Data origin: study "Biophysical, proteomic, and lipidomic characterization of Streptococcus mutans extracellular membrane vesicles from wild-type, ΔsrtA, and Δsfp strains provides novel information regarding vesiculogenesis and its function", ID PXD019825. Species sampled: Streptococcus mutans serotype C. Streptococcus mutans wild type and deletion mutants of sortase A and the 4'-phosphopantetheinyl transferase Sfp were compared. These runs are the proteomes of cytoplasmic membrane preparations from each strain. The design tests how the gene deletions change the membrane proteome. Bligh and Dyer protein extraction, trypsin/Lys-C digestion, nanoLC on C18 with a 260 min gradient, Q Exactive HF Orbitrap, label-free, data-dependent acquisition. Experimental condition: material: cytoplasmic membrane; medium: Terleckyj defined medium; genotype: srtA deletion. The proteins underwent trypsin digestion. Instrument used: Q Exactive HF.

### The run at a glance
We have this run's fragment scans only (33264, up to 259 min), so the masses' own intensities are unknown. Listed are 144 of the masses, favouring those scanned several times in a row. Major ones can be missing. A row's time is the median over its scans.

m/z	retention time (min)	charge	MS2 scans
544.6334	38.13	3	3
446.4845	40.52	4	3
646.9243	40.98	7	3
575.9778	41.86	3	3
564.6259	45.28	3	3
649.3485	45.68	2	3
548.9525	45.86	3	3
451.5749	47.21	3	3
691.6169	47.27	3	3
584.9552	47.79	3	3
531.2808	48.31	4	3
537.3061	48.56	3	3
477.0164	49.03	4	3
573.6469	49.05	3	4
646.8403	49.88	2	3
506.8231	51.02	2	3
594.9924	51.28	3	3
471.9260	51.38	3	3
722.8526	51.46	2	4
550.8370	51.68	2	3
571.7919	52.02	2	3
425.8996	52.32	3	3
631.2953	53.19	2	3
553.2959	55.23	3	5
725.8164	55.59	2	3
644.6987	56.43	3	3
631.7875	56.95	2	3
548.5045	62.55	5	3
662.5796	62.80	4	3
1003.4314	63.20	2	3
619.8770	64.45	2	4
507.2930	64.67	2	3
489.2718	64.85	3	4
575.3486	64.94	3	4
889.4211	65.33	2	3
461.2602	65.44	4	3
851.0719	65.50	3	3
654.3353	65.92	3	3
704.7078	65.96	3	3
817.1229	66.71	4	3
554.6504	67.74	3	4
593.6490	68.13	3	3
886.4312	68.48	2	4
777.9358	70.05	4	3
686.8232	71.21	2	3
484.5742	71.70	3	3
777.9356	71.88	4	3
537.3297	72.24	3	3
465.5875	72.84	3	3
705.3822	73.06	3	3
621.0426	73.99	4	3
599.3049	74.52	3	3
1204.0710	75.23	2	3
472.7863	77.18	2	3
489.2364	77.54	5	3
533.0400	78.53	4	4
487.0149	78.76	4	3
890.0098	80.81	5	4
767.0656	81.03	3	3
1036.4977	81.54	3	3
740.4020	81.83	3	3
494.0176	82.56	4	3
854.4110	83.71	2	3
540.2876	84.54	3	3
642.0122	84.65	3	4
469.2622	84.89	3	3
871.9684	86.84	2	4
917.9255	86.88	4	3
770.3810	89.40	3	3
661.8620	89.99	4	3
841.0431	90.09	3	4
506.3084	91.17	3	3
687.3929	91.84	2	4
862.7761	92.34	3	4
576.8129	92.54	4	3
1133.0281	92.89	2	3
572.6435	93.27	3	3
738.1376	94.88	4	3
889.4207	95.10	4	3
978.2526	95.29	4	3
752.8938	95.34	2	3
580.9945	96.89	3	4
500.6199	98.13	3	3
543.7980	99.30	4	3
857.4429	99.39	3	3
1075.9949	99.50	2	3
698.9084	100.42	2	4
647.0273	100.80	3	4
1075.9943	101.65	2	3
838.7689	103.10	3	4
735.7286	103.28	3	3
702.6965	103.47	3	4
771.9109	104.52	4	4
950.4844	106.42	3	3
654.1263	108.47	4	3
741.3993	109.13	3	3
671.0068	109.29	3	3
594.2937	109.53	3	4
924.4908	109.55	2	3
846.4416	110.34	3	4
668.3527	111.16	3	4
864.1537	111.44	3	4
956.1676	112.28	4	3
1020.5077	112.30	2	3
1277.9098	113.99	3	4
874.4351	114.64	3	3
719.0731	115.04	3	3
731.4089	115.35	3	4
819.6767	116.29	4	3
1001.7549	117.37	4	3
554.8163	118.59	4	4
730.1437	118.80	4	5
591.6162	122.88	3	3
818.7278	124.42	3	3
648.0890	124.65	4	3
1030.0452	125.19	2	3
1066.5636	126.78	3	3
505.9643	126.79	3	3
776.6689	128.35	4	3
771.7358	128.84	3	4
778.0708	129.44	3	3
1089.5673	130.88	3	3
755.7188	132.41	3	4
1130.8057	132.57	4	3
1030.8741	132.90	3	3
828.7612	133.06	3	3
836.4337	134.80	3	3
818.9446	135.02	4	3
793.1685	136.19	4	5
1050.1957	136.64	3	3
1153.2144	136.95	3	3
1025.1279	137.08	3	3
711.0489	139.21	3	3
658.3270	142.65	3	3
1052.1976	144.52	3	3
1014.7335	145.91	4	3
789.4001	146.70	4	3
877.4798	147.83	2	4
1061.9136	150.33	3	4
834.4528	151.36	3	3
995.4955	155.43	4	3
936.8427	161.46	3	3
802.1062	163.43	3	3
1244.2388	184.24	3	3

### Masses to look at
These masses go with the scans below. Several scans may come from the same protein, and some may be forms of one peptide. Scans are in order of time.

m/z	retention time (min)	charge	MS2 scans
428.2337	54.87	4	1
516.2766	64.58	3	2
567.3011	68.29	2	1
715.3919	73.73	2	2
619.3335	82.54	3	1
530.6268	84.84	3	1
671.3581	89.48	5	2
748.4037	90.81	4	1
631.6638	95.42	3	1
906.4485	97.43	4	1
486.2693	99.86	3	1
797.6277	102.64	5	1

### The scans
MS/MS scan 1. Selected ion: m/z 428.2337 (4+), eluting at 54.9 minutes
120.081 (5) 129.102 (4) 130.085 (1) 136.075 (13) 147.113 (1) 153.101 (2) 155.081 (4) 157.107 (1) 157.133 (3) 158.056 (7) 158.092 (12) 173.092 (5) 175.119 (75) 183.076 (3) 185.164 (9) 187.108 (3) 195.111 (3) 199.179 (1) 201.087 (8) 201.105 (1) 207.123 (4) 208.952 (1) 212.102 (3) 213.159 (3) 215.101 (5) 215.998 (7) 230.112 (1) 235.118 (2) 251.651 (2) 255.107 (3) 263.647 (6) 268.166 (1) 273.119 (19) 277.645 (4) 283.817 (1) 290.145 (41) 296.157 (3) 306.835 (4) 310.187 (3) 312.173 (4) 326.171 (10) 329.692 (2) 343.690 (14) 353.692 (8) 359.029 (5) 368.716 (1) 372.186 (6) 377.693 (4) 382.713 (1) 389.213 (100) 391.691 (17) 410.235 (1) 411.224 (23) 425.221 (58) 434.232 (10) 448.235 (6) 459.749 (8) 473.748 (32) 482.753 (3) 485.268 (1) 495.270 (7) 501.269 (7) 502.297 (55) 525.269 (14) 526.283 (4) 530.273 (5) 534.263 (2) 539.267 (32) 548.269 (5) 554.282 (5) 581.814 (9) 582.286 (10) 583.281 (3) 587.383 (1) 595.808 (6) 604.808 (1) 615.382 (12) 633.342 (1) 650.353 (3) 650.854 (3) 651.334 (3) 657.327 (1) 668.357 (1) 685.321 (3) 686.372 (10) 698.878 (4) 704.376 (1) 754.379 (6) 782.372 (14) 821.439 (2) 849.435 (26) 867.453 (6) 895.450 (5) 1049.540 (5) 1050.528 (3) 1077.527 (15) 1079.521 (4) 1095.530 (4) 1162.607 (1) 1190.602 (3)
Plausible peptides:
1. EALPHRYPMLLVDR: very strong, 99%
Source protein: 3-hydroxyacyl-[acyl-carrier-protein] dehydratase FabZ (fabZ, A0AAX1K2D6)
Interpreted peaks:
| m/z | ion |
|---|---|
| 136.075 | imm(Y) |
| 157.107 | y1-H2O |
| 158.092 | y1-NH3 |
| 173.092 | a2 |
| 175.119 | y1 |
| 183.076 | b2-H2O |
| 185.164 | LV-CO internal |
| 187.108 | VD-CO internal |
| 195.111 | y3^2+ |
| 201.087 | b2 |
| 207.123 | PH-CO internal |
| 213.159 | LV internal |
| 215.101 | VD internal |
| 235.118 | PH internal |
| 251.651 | y4^2+ |
| 273.119 | y2-NH3 |
| 290.145 | y2 |
| 296.157 | b3-H2O |
| 343.690 | b6-H2O^2+ |
| 372.186 | y3-NH3 |
| 389.213 | y3 |
| 411.224 | b4 |
| 425.221 | b7-H2O^2+ |
| 434.232 | b7^2+ |
| 473.748 | b8-H2O^2+ |
| 482.753 | b8^2+ |
| 485.268 | y4-NH3 |
| 502.297 | y4 |
| 530.273 | b5-H2O |
| 539.267 | b9-H2O^2+ |
| 548.269 | b9^2+ |
| 554.282 | PHRY internal |
| 581.814 | y9^2+ |
| 595.808 | b10-H2O^2+ |
| 604.808 | b10^2+ |
| 615.382 | y5 |
| 650.353 | y10^2+ |
| 650.854 | y10^2+ isotope |
| 651.334 | PHRYP internal |
| 686.372 | b6-H2O |
| 698.878 | y11^2+ |
| 704.376 | b6 |
| 782.372 | PHRYPM internal |
| 849.435 | b7-H2O |
| 867.453 | b7 |
| 1077.527 | b9-H2O |
| 1095.530 | b9 |
| 1190.602 | b10-H2O |

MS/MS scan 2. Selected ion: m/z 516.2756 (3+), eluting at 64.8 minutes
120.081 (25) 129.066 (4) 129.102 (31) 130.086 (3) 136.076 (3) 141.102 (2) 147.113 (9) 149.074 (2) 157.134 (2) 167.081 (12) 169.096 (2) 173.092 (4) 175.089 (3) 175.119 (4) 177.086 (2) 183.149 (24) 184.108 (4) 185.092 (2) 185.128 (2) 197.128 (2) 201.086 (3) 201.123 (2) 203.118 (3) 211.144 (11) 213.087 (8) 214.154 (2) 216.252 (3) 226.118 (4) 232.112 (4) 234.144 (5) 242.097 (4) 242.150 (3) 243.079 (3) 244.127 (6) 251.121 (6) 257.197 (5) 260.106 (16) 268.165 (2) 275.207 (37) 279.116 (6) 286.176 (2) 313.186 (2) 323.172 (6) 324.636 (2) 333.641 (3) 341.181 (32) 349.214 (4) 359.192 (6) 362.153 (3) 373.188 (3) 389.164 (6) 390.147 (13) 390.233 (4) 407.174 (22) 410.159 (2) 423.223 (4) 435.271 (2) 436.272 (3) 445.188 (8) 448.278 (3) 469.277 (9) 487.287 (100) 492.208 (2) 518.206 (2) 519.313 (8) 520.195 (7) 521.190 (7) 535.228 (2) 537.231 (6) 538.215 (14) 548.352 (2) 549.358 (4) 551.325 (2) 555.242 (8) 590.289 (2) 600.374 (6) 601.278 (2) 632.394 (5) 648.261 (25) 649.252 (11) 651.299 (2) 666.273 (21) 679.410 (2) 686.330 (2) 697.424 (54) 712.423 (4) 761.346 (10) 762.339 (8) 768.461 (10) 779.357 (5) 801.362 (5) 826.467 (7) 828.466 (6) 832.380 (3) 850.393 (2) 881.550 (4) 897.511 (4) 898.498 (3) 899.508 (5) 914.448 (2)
Plausible peptides:
1. QMFMQLAPIPDKK: very strong, 99%
Source protein: Translation initiation factor IF-3 (infC, Q8DV22)
Interpreted peaks:
| m/z | ion |
|---|---|
| 120.081 | imm(F) |
| 129.102 | y1-H2O |
| 130.086 | y1-NH3 |
| 141.102 | AP-CO internal |
| 147.113 | y1 |
| 157.134 | LA-CO internal |
| 169.096 | AP internal |
| 183.149 | PI-CO internal |
| 185.092 | PD-CO internal |
| 185.128 | LA internal |
| 211.144 | PI internal |
| 213.087 | PD internal |
| 214.154 | QL-CO internal |
| 232.112 | a2 |
| 242.097 | b2-H2O |
| 242.150 | QL internal |
| 243.079 | b2-NH3 |
| 244.127 | DK internal |
| 251.121 | MF-CO internal |
| 257.197 | y2-H2O |
| 260.106 | b2 |
| 275.207 | y2 |
| 279.116 | MF internal |
| 313.186 | QLA internal |
| 341.181 | PDK internal |
| 349.214 | y6^2+ |
| 373.188 | MQL internal |
| 389.164 | b3-H2O |
| 390.147 | b3-NH3 |
| 390.233 | y3 |
| 407.174 | b3 |
| 410.159 | MFM internal |
| 423.223 | PIPD internal |
| 469.277 | y4-H2O |
| 487.287 | y4 |
| 521.190 | b4-NH3 |
| 538.215 | b4 |
| 600.374 | y5 |
| 648.261 | b5-H2O |
| 649.252 | b5-NH3 |
| 666.273 | b5 |
| 679.410 | y6-H2O |
| 697.424 | y6 |
| 761.346 | b6-H2O |
| 768.461 | y7 |
| 779.357 | b6 |
| 832.380 | b7-H2O |
| 850.393 | b7 |
| 881.550 | y8 |

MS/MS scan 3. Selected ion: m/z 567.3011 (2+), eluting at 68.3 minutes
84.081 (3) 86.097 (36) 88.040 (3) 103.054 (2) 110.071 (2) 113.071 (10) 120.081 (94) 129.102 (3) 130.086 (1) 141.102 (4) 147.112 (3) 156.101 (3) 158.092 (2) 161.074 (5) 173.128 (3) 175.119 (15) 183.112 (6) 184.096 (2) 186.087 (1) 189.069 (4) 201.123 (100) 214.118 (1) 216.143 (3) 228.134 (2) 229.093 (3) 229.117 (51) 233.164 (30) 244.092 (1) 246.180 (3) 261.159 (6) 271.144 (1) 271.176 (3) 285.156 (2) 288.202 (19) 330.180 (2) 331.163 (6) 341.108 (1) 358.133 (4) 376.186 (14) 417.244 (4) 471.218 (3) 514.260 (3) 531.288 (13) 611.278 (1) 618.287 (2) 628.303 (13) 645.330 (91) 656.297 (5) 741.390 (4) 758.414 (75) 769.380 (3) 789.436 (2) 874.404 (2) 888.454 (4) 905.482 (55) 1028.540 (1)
Plausible peptides:
1. DLFINNEIR: very strong, 99%
Source protein: Translation initiation factor IF-3 (infC, Q8DV22)
Interpreted peaks:
| m/z | ion |
|---|---|
| 86.097 | imm(L/I) |
| 88.040 | a1 |
| 120.081 | imm(F) |
| 158.092 | y1-NH3 |
| 175.119 | y1 |
| 201.123 | a2 |
| 228.134 | IN internal |
| 229.093 | NN internal |
| 229.117 | b2 |
| 233.164 | LF-CO internal |
| 244.092 | NE internal |
| 261.159 | LF internal |
| 271.176 | y2-NH3 |
| 288.202 | y2 |
| 358.133 | NNE internal |
| 376.186 | b3 |
| 417.244 | y3 |
| 471.218 | INNE internal |
| 514.260 | y4-NH3 |
| 531.288 | y4 |
| 628.303 | y5-NH3 |
| 645.330 | y5 |
| 741.390 | y6-NH3 |
| 758.414 | y6 |
| 888.454 | y7-NH3 |
| 905.482 | y7 |

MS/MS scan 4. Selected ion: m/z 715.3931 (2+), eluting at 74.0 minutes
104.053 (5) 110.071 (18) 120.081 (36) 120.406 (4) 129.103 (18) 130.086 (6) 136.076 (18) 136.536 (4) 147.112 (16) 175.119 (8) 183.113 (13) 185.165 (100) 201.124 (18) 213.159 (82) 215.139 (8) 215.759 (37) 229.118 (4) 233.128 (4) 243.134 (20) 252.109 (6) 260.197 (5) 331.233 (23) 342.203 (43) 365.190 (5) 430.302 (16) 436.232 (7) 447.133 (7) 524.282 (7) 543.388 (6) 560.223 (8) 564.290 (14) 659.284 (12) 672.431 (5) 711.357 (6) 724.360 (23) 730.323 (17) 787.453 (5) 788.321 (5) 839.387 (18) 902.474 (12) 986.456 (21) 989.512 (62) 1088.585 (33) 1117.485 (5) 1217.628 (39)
Plausible peptides:
1. VLEVSDDEIVAIK: very strong, 99%
Source protein: 3-hydroxyacyl-[acyl-carrier-protein] dehydratase FabZ (fabZ, A0AAX1K2D6)
Interpreted peaks:
| m/z | ion |
|---|---|
| 129.103 | y1-H2O |
| 130.086 | y1-NH3 |
| 147.112 | y1 |
| 185.165 | a2 |
| 201.124 | EV-CO internal |
| 213.159 | b2 |
| 215.139 | LE-CO internal |
| 229.118 | EV internal |
| 243.134 | LE internal |
| 260.197 | y2 |
| 331.233 | y3 |
| 342.203 | b3 |
| 430.302 | y4 |
| 447.133 | SDDE internal |
| 543.388 | y5 |
| 672.431 | y6 |
| 787.453 | y7 |
| 902.474 | y8 |
| 989.512 | y9 |
| 1088.585 | y10 |
| 1217.628 | y11 |
Likely also present: HNLAQFNNSMFDAESVYR [z=3] - y1 175.119, b2 252.109, b3 365.190, b4 436.232, y4 524.282, b5 564.290, b6 711.357, y6 724.360, y7 839.387, y8 986.456

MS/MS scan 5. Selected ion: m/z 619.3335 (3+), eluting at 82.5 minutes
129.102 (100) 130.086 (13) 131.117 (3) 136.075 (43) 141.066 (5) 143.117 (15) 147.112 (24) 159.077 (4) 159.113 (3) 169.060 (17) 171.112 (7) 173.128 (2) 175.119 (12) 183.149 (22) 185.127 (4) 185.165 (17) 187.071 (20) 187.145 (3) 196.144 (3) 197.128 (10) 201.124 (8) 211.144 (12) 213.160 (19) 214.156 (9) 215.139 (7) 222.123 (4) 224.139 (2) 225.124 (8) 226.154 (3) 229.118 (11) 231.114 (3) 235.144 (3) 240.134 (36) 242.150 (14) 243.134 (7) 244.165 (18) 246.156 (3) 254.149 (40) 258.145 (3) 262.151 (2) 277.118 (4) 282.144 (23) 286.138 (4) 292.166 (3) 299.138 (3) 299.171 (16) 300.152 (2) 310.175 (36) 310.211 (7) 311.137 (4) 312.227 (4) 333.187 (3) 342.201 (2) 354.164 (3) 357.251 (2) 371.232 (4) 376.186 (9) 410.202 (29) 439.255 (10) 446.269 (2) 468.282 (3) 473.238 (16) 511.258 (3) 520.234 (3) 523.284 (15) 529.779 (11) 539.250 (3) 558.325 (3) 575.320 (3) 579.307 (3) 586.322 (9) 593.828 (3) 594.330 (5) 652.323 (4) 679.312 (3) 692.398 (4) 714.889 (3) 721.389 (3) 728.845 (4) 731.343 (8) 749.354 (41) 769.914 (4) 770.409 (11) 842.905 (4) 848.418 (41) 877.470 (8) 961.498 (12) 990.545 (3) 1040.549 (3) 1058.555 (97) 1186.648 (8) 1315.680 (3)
Plausible peptides:
1. EGIQLEKPIVEFYYK: very strong, 99%
Source protein: Phosphoribosylaminoimidazole-succinocarboxamide synthase (purC, Q8DWL6)
Interpreted peaks:
| m/z | ion |
|---|---|
| 129.102 | y1-H2O |
| 130.086 | y1-NH3 |
| 136.075 | imm(Y) |
| 143.117 | GI-CO internal |
| 147.112 | y1 |
| 159.077 | a2 |
| 169.060 | b2-H2O |
| 171.112 | GI internal |
| 183.149 | PI-CO internal |
| 185.165 | IV-CO internal |
| 187.071 | b2 |
| 201.124 | VE-CO internal |
| 211.144 | PI internal |
| 213.160 | IV internal |
| 214.156 | IQ-CO internal |
| 215.139 | LE-CO internal |
| 225.124 | LE-H2O internal |
| 226.154 | KP internal |
| 229.118 | VE internal |
| 240.134 | EK-H2O internal |
| 242.150 | IQ internal |
| 243.134 | LE internal |
| 258.145 | EK internal |
| 277.118 | EF internal |
| 282.144 | b3-H2O |
| 292.166 | y2-H2O |
| 299.171 | GIQ internal |
| 300.152 | b3 |
| 310.175 | y2 |
| 310.211 | PIV internal |
| 311.137 | FY internal |
| 342.201 | IVE internal |
| 376.186 | VEF internal |
| 410.202 | b4-H2O |
| 439.255 | PIVE internal |
| 468.282 | LEKP internal |
| 473.238 | y3 |
| 523.284 | b5-H2O |
| 529.779 | y8^2+ |
| 539.250 | VEFY internal |
| 586.322 | PIVEF internal |
| 593.828 | y9^2+ |
| 652.323 | b6-H2O |
| 714.889 | y11^2+ |
| 731.343 | y5-H2O |
| 749.354 | y5 |
| 769.914 | y12-H2O^2+ |
| 770.409 | y12-NH3^2+ |
| 848.418 | y6 |
| 877.470 | b8-H2O |
| 961.498 | y7 |
| 1040.549 | y8-H2O |
| 1058.555 | y8 |
| 1186.648 | y9 |
| 1315.680 | y10 |

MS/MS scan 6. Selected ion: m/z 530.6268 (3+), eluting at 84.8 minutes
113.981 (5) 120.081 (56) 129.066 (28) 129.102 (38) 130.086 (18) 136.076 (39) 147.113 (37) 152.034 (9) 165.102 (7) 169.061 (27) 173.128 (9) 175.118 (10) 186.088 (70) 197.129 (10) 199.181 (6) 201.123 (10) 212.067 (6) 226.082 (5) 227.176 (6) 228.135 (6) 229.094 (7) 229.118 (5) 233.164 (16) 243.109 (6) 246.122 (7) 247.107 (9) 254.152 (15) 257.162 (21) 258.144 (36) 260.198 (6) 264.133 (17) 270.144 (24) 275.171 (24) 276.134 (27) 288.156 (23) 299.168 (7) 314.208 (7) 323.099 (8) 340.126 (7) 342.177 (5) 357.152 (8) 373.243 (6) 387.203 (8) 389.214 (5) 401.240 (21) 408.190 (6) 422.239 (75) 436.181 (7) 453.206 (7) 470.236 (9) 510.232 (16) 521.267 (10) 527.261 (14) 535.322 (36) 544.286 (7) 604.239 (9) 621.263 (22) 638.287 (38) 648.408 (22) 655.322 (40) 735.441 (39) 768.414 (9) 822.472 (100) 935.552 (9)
Plausible peptides:
1. GQLNNQISSLIFQK: very strong, 99%
Source protein: Phosphoribosylaminoimidazole-succinocarboxamide synthase (purC, Q8DWL6)
Interpreted peaks:
| m/z | ion |
|---|---|
| 120.081 | imm(F) |
| 129.102 | y1-H2O |
| 130.086 | y1-NH3 |
| 147.113 | y1 |
| 169.061 | b2-NH3 |
| 173.128 | IS-CO internal |
| 186.088 | b2 |
| 199.181 | LI-CO internal |
| 201.123 | IS internal |
| 227.176 | LI internal |
| 228.135 | LN internal |
| 229.094 | NN internal |
| 243.109 | NQ internal |
| 257.162 | y2-H2O |
| 258.144 | y2-NH3 |
| 270.144 | ISS-H2O internal |
| 275.171 | y2 |
| 276.134 | FQ internal |
| 288.156 | ISS internal |
| 299.168 | b3 |
| 314.208 | SLI internal |
| 342.177 | LNN internal |
| 357.152 | NNQ internal |
| 401.240 | ISSL internal |
| 422.239 | y3 |
| 470.236 | QLNN internal |
| 510.232 | b5-NH3 |
| 527.261 | b5 |
| 535.322 | y4 |
| 638.287 | b6-NH3 |
| 648.408 | y5 |
| 655.322 | b6 |
| 735.441 | y6 |
| 822.472 | y7 |
| 935.552 | y8 |

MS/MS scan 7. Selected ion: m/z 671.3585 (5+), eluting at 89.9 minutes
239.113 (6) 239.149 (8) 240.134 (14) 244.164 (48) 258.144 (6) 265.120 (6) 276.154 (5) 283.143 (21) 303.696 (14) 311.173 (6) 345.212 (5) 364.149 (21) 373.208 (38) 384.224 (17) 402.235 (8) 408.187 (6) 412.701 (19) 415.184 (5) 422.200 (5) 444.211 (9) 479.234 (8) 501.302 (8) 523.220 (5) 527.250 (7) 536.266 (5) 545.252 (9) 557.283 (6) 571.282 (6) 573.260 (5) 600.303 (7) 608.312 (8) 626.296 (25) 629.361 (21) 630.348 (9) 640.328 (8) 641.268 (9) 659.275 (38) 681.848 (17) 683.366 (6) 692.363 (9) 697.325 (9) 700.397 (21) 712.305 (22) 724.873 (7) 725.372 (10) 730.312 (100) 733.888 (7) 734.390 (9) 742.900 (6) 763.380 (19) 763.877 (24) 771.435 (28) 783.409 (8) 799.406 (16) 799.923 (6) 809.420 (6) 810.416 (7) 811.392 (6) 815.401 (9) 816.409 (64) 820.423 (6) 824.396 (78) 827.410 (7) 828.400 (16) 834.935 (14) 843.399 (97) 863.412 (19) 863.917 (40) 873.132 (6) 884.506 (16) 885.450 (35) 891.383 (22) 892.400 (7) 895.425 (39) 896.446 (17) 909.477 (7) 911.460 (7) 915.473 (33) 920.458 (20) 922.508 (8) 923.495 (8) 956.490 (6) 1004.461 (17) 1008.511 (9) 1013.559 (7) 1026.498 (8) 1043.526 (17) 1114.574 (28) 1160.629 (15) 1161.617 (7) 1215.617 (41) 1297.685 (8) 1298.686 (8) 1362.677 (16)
Plausible peptides: unidentified
Seems to contain ions of: HTAAYDALIAEYFTAQVGEEKPEK [z=4] - b2 239.113, y2 276.154, y3 373.208, y4 501.302, y5 630.348, b6 659.275, b7 730.312, y7 816.409, b8 843.399, y8 915.473, b9 956.490, y10 1114.574, y11 1215.617

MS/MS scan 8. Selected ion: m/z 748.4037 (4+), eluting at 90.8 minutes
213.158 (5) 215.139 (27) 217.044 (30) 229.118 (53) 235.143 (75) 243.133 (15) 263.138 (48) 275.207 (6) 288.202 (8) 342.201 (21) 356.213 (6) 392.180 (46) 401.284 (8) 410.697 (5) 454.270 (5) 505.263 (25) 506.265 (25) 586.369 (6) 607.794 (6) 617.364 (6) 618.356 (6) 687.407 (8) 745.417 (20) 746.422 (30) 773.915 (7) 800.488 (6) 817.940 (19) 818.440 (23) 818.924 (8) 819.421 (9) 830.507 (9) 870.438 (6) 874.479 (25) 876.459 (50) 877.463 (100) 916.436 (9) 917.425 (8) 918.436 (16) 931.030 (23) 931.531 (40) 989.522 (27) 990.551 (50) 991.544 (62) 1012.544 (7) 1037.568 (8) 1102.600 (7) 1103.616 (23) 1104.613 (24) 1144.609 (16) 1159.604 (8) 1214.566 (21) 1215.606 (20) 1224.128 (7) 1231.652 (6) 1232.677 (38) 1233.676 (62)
Plausible peptides:
1. DILTTEDENVIIAQYKDQATALNGVKK: strong, 90%
Source protein: Phosphoribosylaminoimidazole-succinocarboxamide synthase (purC, Q8DWL6)
Interpreted peaks:
| m/z | ion |
|---|---|
| 229.118 | b2 |
| 275.207 | y2 |
| 342.201 | b3 |
| 773.915 | y14-NH3^2+ |
| 817.940 | y15^2+ |
| 818.440 | y15^2+ isotope |
| 830.507 | y8 |
| 874.479 | y16^2+ |
| 917.425 | b8 |
| 931.030 | y17^2+ |
| 931.531 | y17^2+ isotope |
| 1037.568 | y19^2+ |
| 1159.604 | y21^2+ |
| 1215.606 | y22-NH3^2+ |
| 1224.128 | y22^2+ |
Likely also present: YVELIMQTDIIR [z=2] - b2 263.138, y2 288.202, b3 392.180, y3 401.284, b4 505.263, y6 745.417, y7 876.459

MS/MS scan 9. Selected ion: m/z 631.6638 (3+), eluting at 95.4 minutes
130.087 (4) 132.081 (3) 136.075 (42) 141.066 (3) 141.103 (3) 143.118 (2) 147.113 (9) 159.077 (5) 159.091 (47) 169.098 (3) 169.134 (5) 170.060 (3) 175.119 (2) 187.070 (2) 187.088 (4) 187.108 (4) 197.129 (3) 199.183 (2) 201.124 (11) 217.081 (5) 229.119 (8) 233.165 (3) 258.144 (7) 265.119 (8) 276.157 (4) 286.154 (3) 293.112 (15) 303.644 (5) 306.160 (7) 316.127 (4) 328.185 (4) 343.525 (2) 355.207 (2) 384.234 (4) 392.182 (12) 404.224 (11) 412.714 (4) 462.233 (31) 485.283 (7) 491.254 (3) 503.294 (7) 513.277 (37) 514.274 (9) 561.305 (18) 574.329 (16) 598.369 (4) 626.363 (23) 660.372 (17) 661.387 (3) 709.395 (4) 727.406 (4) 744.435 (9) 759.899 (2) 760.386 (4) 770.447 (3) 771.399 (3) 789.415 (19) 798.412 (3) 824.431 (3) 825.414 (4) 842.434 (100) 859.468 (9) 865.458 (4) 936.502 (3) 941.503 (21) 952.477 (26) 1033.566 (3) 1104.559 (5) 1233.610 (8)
Plausible peptides:
1. RGLGELTDVYEVVWEK: very strong, 99%
Source protein: Phosphoribosylaminoimidazole-succinocarboxamide synthase (purC, Q8DWL6)
Interpreted peaks:
| m/z | ion |
|---|---|
| 130.087 | y1-NH3 |
| 136.075 | imm(Y) |
| 147.113 | y1 |
| 159.077 | GE-CO internal |
| 159.091 | imm(W) |
| 187.070 | GE internal |
| 201.124 | EV-CO internal |
| 217.081 | TD internal |
| 229.119 | EV internal |
| 258.144 | y2-H2O |
| 265.119 | YE-CO internal |
| 276.157 | y2 |
| 286.154 | VW internal |
| 293.112 | YE internal |
| 316.127 | WE internal |
| 328.185 | EVV internal |
| 355.207 | b7-H2O^2+ |
| 384.234 | b4 |
| 392.182 | VYE internal |
| 412.714 | b8-H2O^2+ |
| 462.233 | y3 |
| 485.283 | a5 |
| 513.277 | b5 |
| 561.305 | y4 |
| 598.369 | a6 |
| 626.363 | b6 |
| 660.372 | y5 |
| 709.395 | b7-H2O |
| 727.406 | b7 |
| 771.399 | y6-H2O |
| 789.415 | y6 |
| 824.431 | b8-H2O |
| 825.414 | b8-NH3 |
| 842.434 | b8 |
| 941.503 | b9 |
| 952.477 | y7 |
| 1104.559 | b10 |
| 1233.610 | b11 |

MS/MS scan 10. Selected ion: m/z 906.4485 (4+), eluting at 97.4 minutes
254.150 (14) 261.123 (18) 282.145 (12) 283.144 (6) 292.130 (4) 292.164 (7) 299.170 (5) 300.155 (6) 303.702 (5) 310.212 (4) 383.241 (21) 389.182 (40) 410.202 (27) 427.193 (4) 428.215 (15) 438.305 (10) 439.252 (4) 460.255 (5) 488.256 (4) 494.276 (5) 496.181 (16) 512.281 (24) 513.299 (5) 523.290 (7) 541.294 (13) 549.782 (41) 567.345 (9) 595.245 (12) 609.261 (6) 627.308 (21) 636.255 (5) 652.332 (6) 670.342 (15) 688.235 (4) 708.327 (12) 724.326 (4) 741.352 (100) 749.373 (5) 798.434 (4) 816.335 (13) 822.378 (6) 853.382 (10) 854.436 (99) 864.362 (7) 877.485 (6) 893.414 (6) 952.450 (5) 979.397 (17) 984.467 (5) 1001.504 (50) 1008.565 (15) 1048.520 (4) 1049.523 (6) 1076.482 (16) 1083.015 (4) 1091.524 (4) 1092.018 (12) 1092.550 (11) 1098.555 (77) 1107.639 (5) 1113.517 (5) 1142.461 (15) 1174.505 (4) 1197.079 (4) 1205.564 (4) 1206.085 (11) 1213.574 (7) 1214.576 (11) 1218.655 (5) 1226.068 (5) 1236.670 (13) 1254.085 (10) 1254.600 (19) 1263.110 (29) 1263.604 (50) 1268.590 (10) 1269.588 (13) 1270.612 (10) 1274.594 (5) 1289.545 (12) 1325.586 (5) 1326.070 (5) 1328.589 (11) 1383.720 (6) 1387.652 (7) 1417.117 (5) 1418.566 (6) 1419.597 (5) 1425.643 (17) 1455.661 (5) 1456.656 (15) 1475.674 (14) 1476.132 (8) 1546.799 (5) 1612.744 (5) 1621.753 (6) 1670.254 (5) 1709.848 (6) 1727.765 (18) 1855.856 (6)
Plausible peptides:
1. EGIQLEKPIVEFYYKNDDLDDPFINDEHVK: very strong, 99%
Source protein: Phosphoribosylaminoimidazole-succinocarboxamide synthase (purC, Q8DWL6)
Interpreted peaks:
| m/z | ion |
|---|---|
| 282.145 | b3-H2O |
| 292.164 | YK internal |
| 299.170 | GIQ internal |
| 300.155 | b3 |
| 310.212 | PIV internal |
| 383.241 | y3 |
| 410.202 | b4-H2O |
| 428.215 | b4 |
| 438.305 | KPIV internal |
| 439.252 | PIVE internal |
| 494.276 | y4-H2O |
| 496.181 | NDEH internal |
| 512.281 | y4 |
| 513.299 | a5 |
| 523.290 | b5-H2O |
| 541.294 | b5 |
| 549.782 | y9^2+ |
| 627.308 | y5 |
| 652.332 | b6-H2O |
| 670.342 | b6 |
| 724.326 | y6-NH3 |
| 741.352 | y6 |
| 798.434 | b7 |
| 854.436 | y7 |
| 877.485 | b8-H2O |
| 893.414 | y15^2+ |
| 984.467 | y8-NH3 |
| 1001.504 | y8 |
| 1008.565 | b9 |
| 1083.015 | b18-NH3^2+ |
| 1091.524 | b18^2+ |
| 1098.555 | y9 |
| 1107.639 | b10 |
| 1197.079 | b20-NH3^2+ |
| 1213.574 | y10 |
| 1218.655 | b11-H2O |
| 1236.670 | b11 |
| 1254.085 | b21-H2O^2+ |
| 1254.600 | b21-NH3^2+ |
| 1263.110 | b21^2+ |
| 1263.604 | b21^2+ isotope |
| 1328.589 | y11 |
| 1546.799 | b13 |
| 1709.848 | b14 |

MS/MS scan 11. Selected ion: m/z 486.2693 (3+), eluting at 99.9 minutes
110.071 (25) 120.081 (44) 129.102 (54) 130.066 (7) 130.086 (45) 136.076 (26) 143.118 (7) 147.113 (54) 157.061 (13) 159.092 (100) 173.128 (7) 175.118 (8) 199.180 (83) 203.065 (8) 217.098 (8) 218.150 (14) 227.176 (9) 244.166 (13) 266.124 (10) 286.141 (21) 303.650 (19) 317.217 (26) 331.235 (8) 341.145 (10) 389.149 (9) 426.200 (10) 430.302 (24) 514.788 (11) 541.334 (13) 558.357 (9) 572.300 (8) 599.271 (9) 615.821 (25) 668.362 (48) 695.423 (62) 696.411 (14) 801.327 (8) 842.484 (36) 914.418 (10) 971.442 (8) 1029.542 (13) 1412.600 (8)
Plausible peptides:
1. LLSDWFHQIGLK: very strong, 99%
Source protein: Phosphoribosylaminoimidazole-succinocarboxamide synthase (purC, Q8DWL6)
Interpreted peaks:
| m/z | ion |
|---|---|
| 110.071 | imm(H) |
| 120.081 | imm(F) |
| 129.102 | y1-H2O |
| 130.086 | y1-NH3 |
| 147.113 | y1 |
| 159.092 | imm(W) |
| 199.180 | a2 |
| 203.065 | SD internal |
| 227.176 | b2 |
| 266.124 | HQ internal |
| 317.217 | y3 |
| 430.302 | y4 |
| 514.788 | y8^2+ |
| 541.334 | y5-NH3 |
| 558.357 | y5 |
| 572.300 | y9^2+ |
| 599.271 | WFHQ internal |
| 615.821 | y10^2+ |
| 695.423 | y6 |
| 842.484 | y7 |

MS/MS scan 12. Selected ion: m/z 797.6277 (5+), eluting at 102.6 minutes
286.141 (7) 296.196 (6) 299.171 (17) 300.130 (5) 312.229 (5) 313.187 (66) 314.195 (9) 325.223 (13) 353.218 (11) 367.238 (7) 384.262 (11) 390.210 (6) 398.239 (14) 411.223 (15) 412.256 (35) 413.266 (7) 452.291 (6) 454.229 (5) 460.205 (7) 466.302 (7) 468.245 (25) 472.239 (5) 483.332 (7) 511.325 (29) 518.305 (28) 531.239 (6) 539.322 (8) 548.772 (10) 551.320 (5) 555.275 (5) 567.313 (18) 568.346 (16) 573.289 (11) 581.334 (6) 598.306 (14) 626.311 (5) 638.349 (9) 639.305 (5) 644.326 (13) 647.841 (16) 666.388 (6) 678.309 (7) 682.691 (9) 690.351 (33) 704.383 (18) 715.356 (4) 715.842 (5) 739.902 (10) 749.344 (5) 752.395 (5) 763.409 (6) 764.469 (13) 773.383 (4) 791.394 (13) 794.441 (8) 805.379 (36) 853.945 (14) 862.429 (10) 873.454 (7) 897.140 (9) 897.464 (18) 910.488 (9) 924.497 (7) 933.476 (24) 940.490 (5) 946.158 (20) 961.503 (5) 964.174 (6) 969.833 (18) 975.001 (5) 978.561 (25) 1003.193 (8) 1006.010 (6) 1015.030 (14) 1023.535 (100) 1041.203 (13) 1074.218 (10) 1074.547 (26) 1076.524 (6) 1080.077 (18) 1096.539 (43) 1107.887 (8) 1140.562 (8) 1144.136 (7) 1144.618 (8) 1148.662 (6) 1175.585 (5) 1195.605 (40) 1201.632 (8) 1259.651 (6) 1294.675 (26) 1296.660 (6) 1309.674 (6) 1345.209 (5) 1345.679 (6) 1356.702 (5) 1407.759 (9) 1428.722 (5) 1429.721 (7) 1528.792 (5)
Plausible peptides: unidentified

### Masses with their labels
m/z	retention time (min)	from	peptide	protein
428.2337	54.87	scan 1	EALPHRYPMLLVDR	fabZ
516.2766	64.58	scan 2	QMFMQLAPIPDKK	infC
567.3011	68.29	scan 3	DLFINNEIR	infC
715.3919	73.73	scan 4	VLEVSDDEIVAIK	fabZ
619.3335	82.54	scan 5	EGIQLEKPIVEFYYK	purC
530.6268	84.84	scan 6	GQLNNQISSLIFQK	purC
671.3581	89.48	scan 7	unassigned	-
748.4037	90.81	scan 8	DILTTEDENVIIAQYKDQATALNGVKK	purC
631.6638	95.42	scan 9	RGLGELTDVYEVVWEK	purC
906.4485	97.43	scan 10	EGIQLEKPIVEFYYKNDDLDDPFINDEHVK	purC
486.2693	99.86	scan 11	LLSDWFHQIGLK	purC
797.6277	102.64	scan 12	unassigned	-

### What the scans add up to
- Scans 1 and 4: 2 peptides of 3-hydroxyacyl-[acyl-carrier-protein] dehydratase FabZ (fabZ, A0AAX1K2D6). These scans cover residues 9-35 of its 140 residues.
- Scans 2 and 3: 2 peptides of Translation initiation factor IF-3 (infC, Q8DV22). These scans cover residues 8-16 and 164-176 of its 176 residues.
- Scans 5, 6, 8, 9, 10 and 11: 6 peptides of Phosphoribosylaminoimidazole-succinocarboxamide synthase (purC, Q8DWL6). These scans cover residues 13-39, 46-59, 108-137, 160-171 and 215-230 of its 235 residues.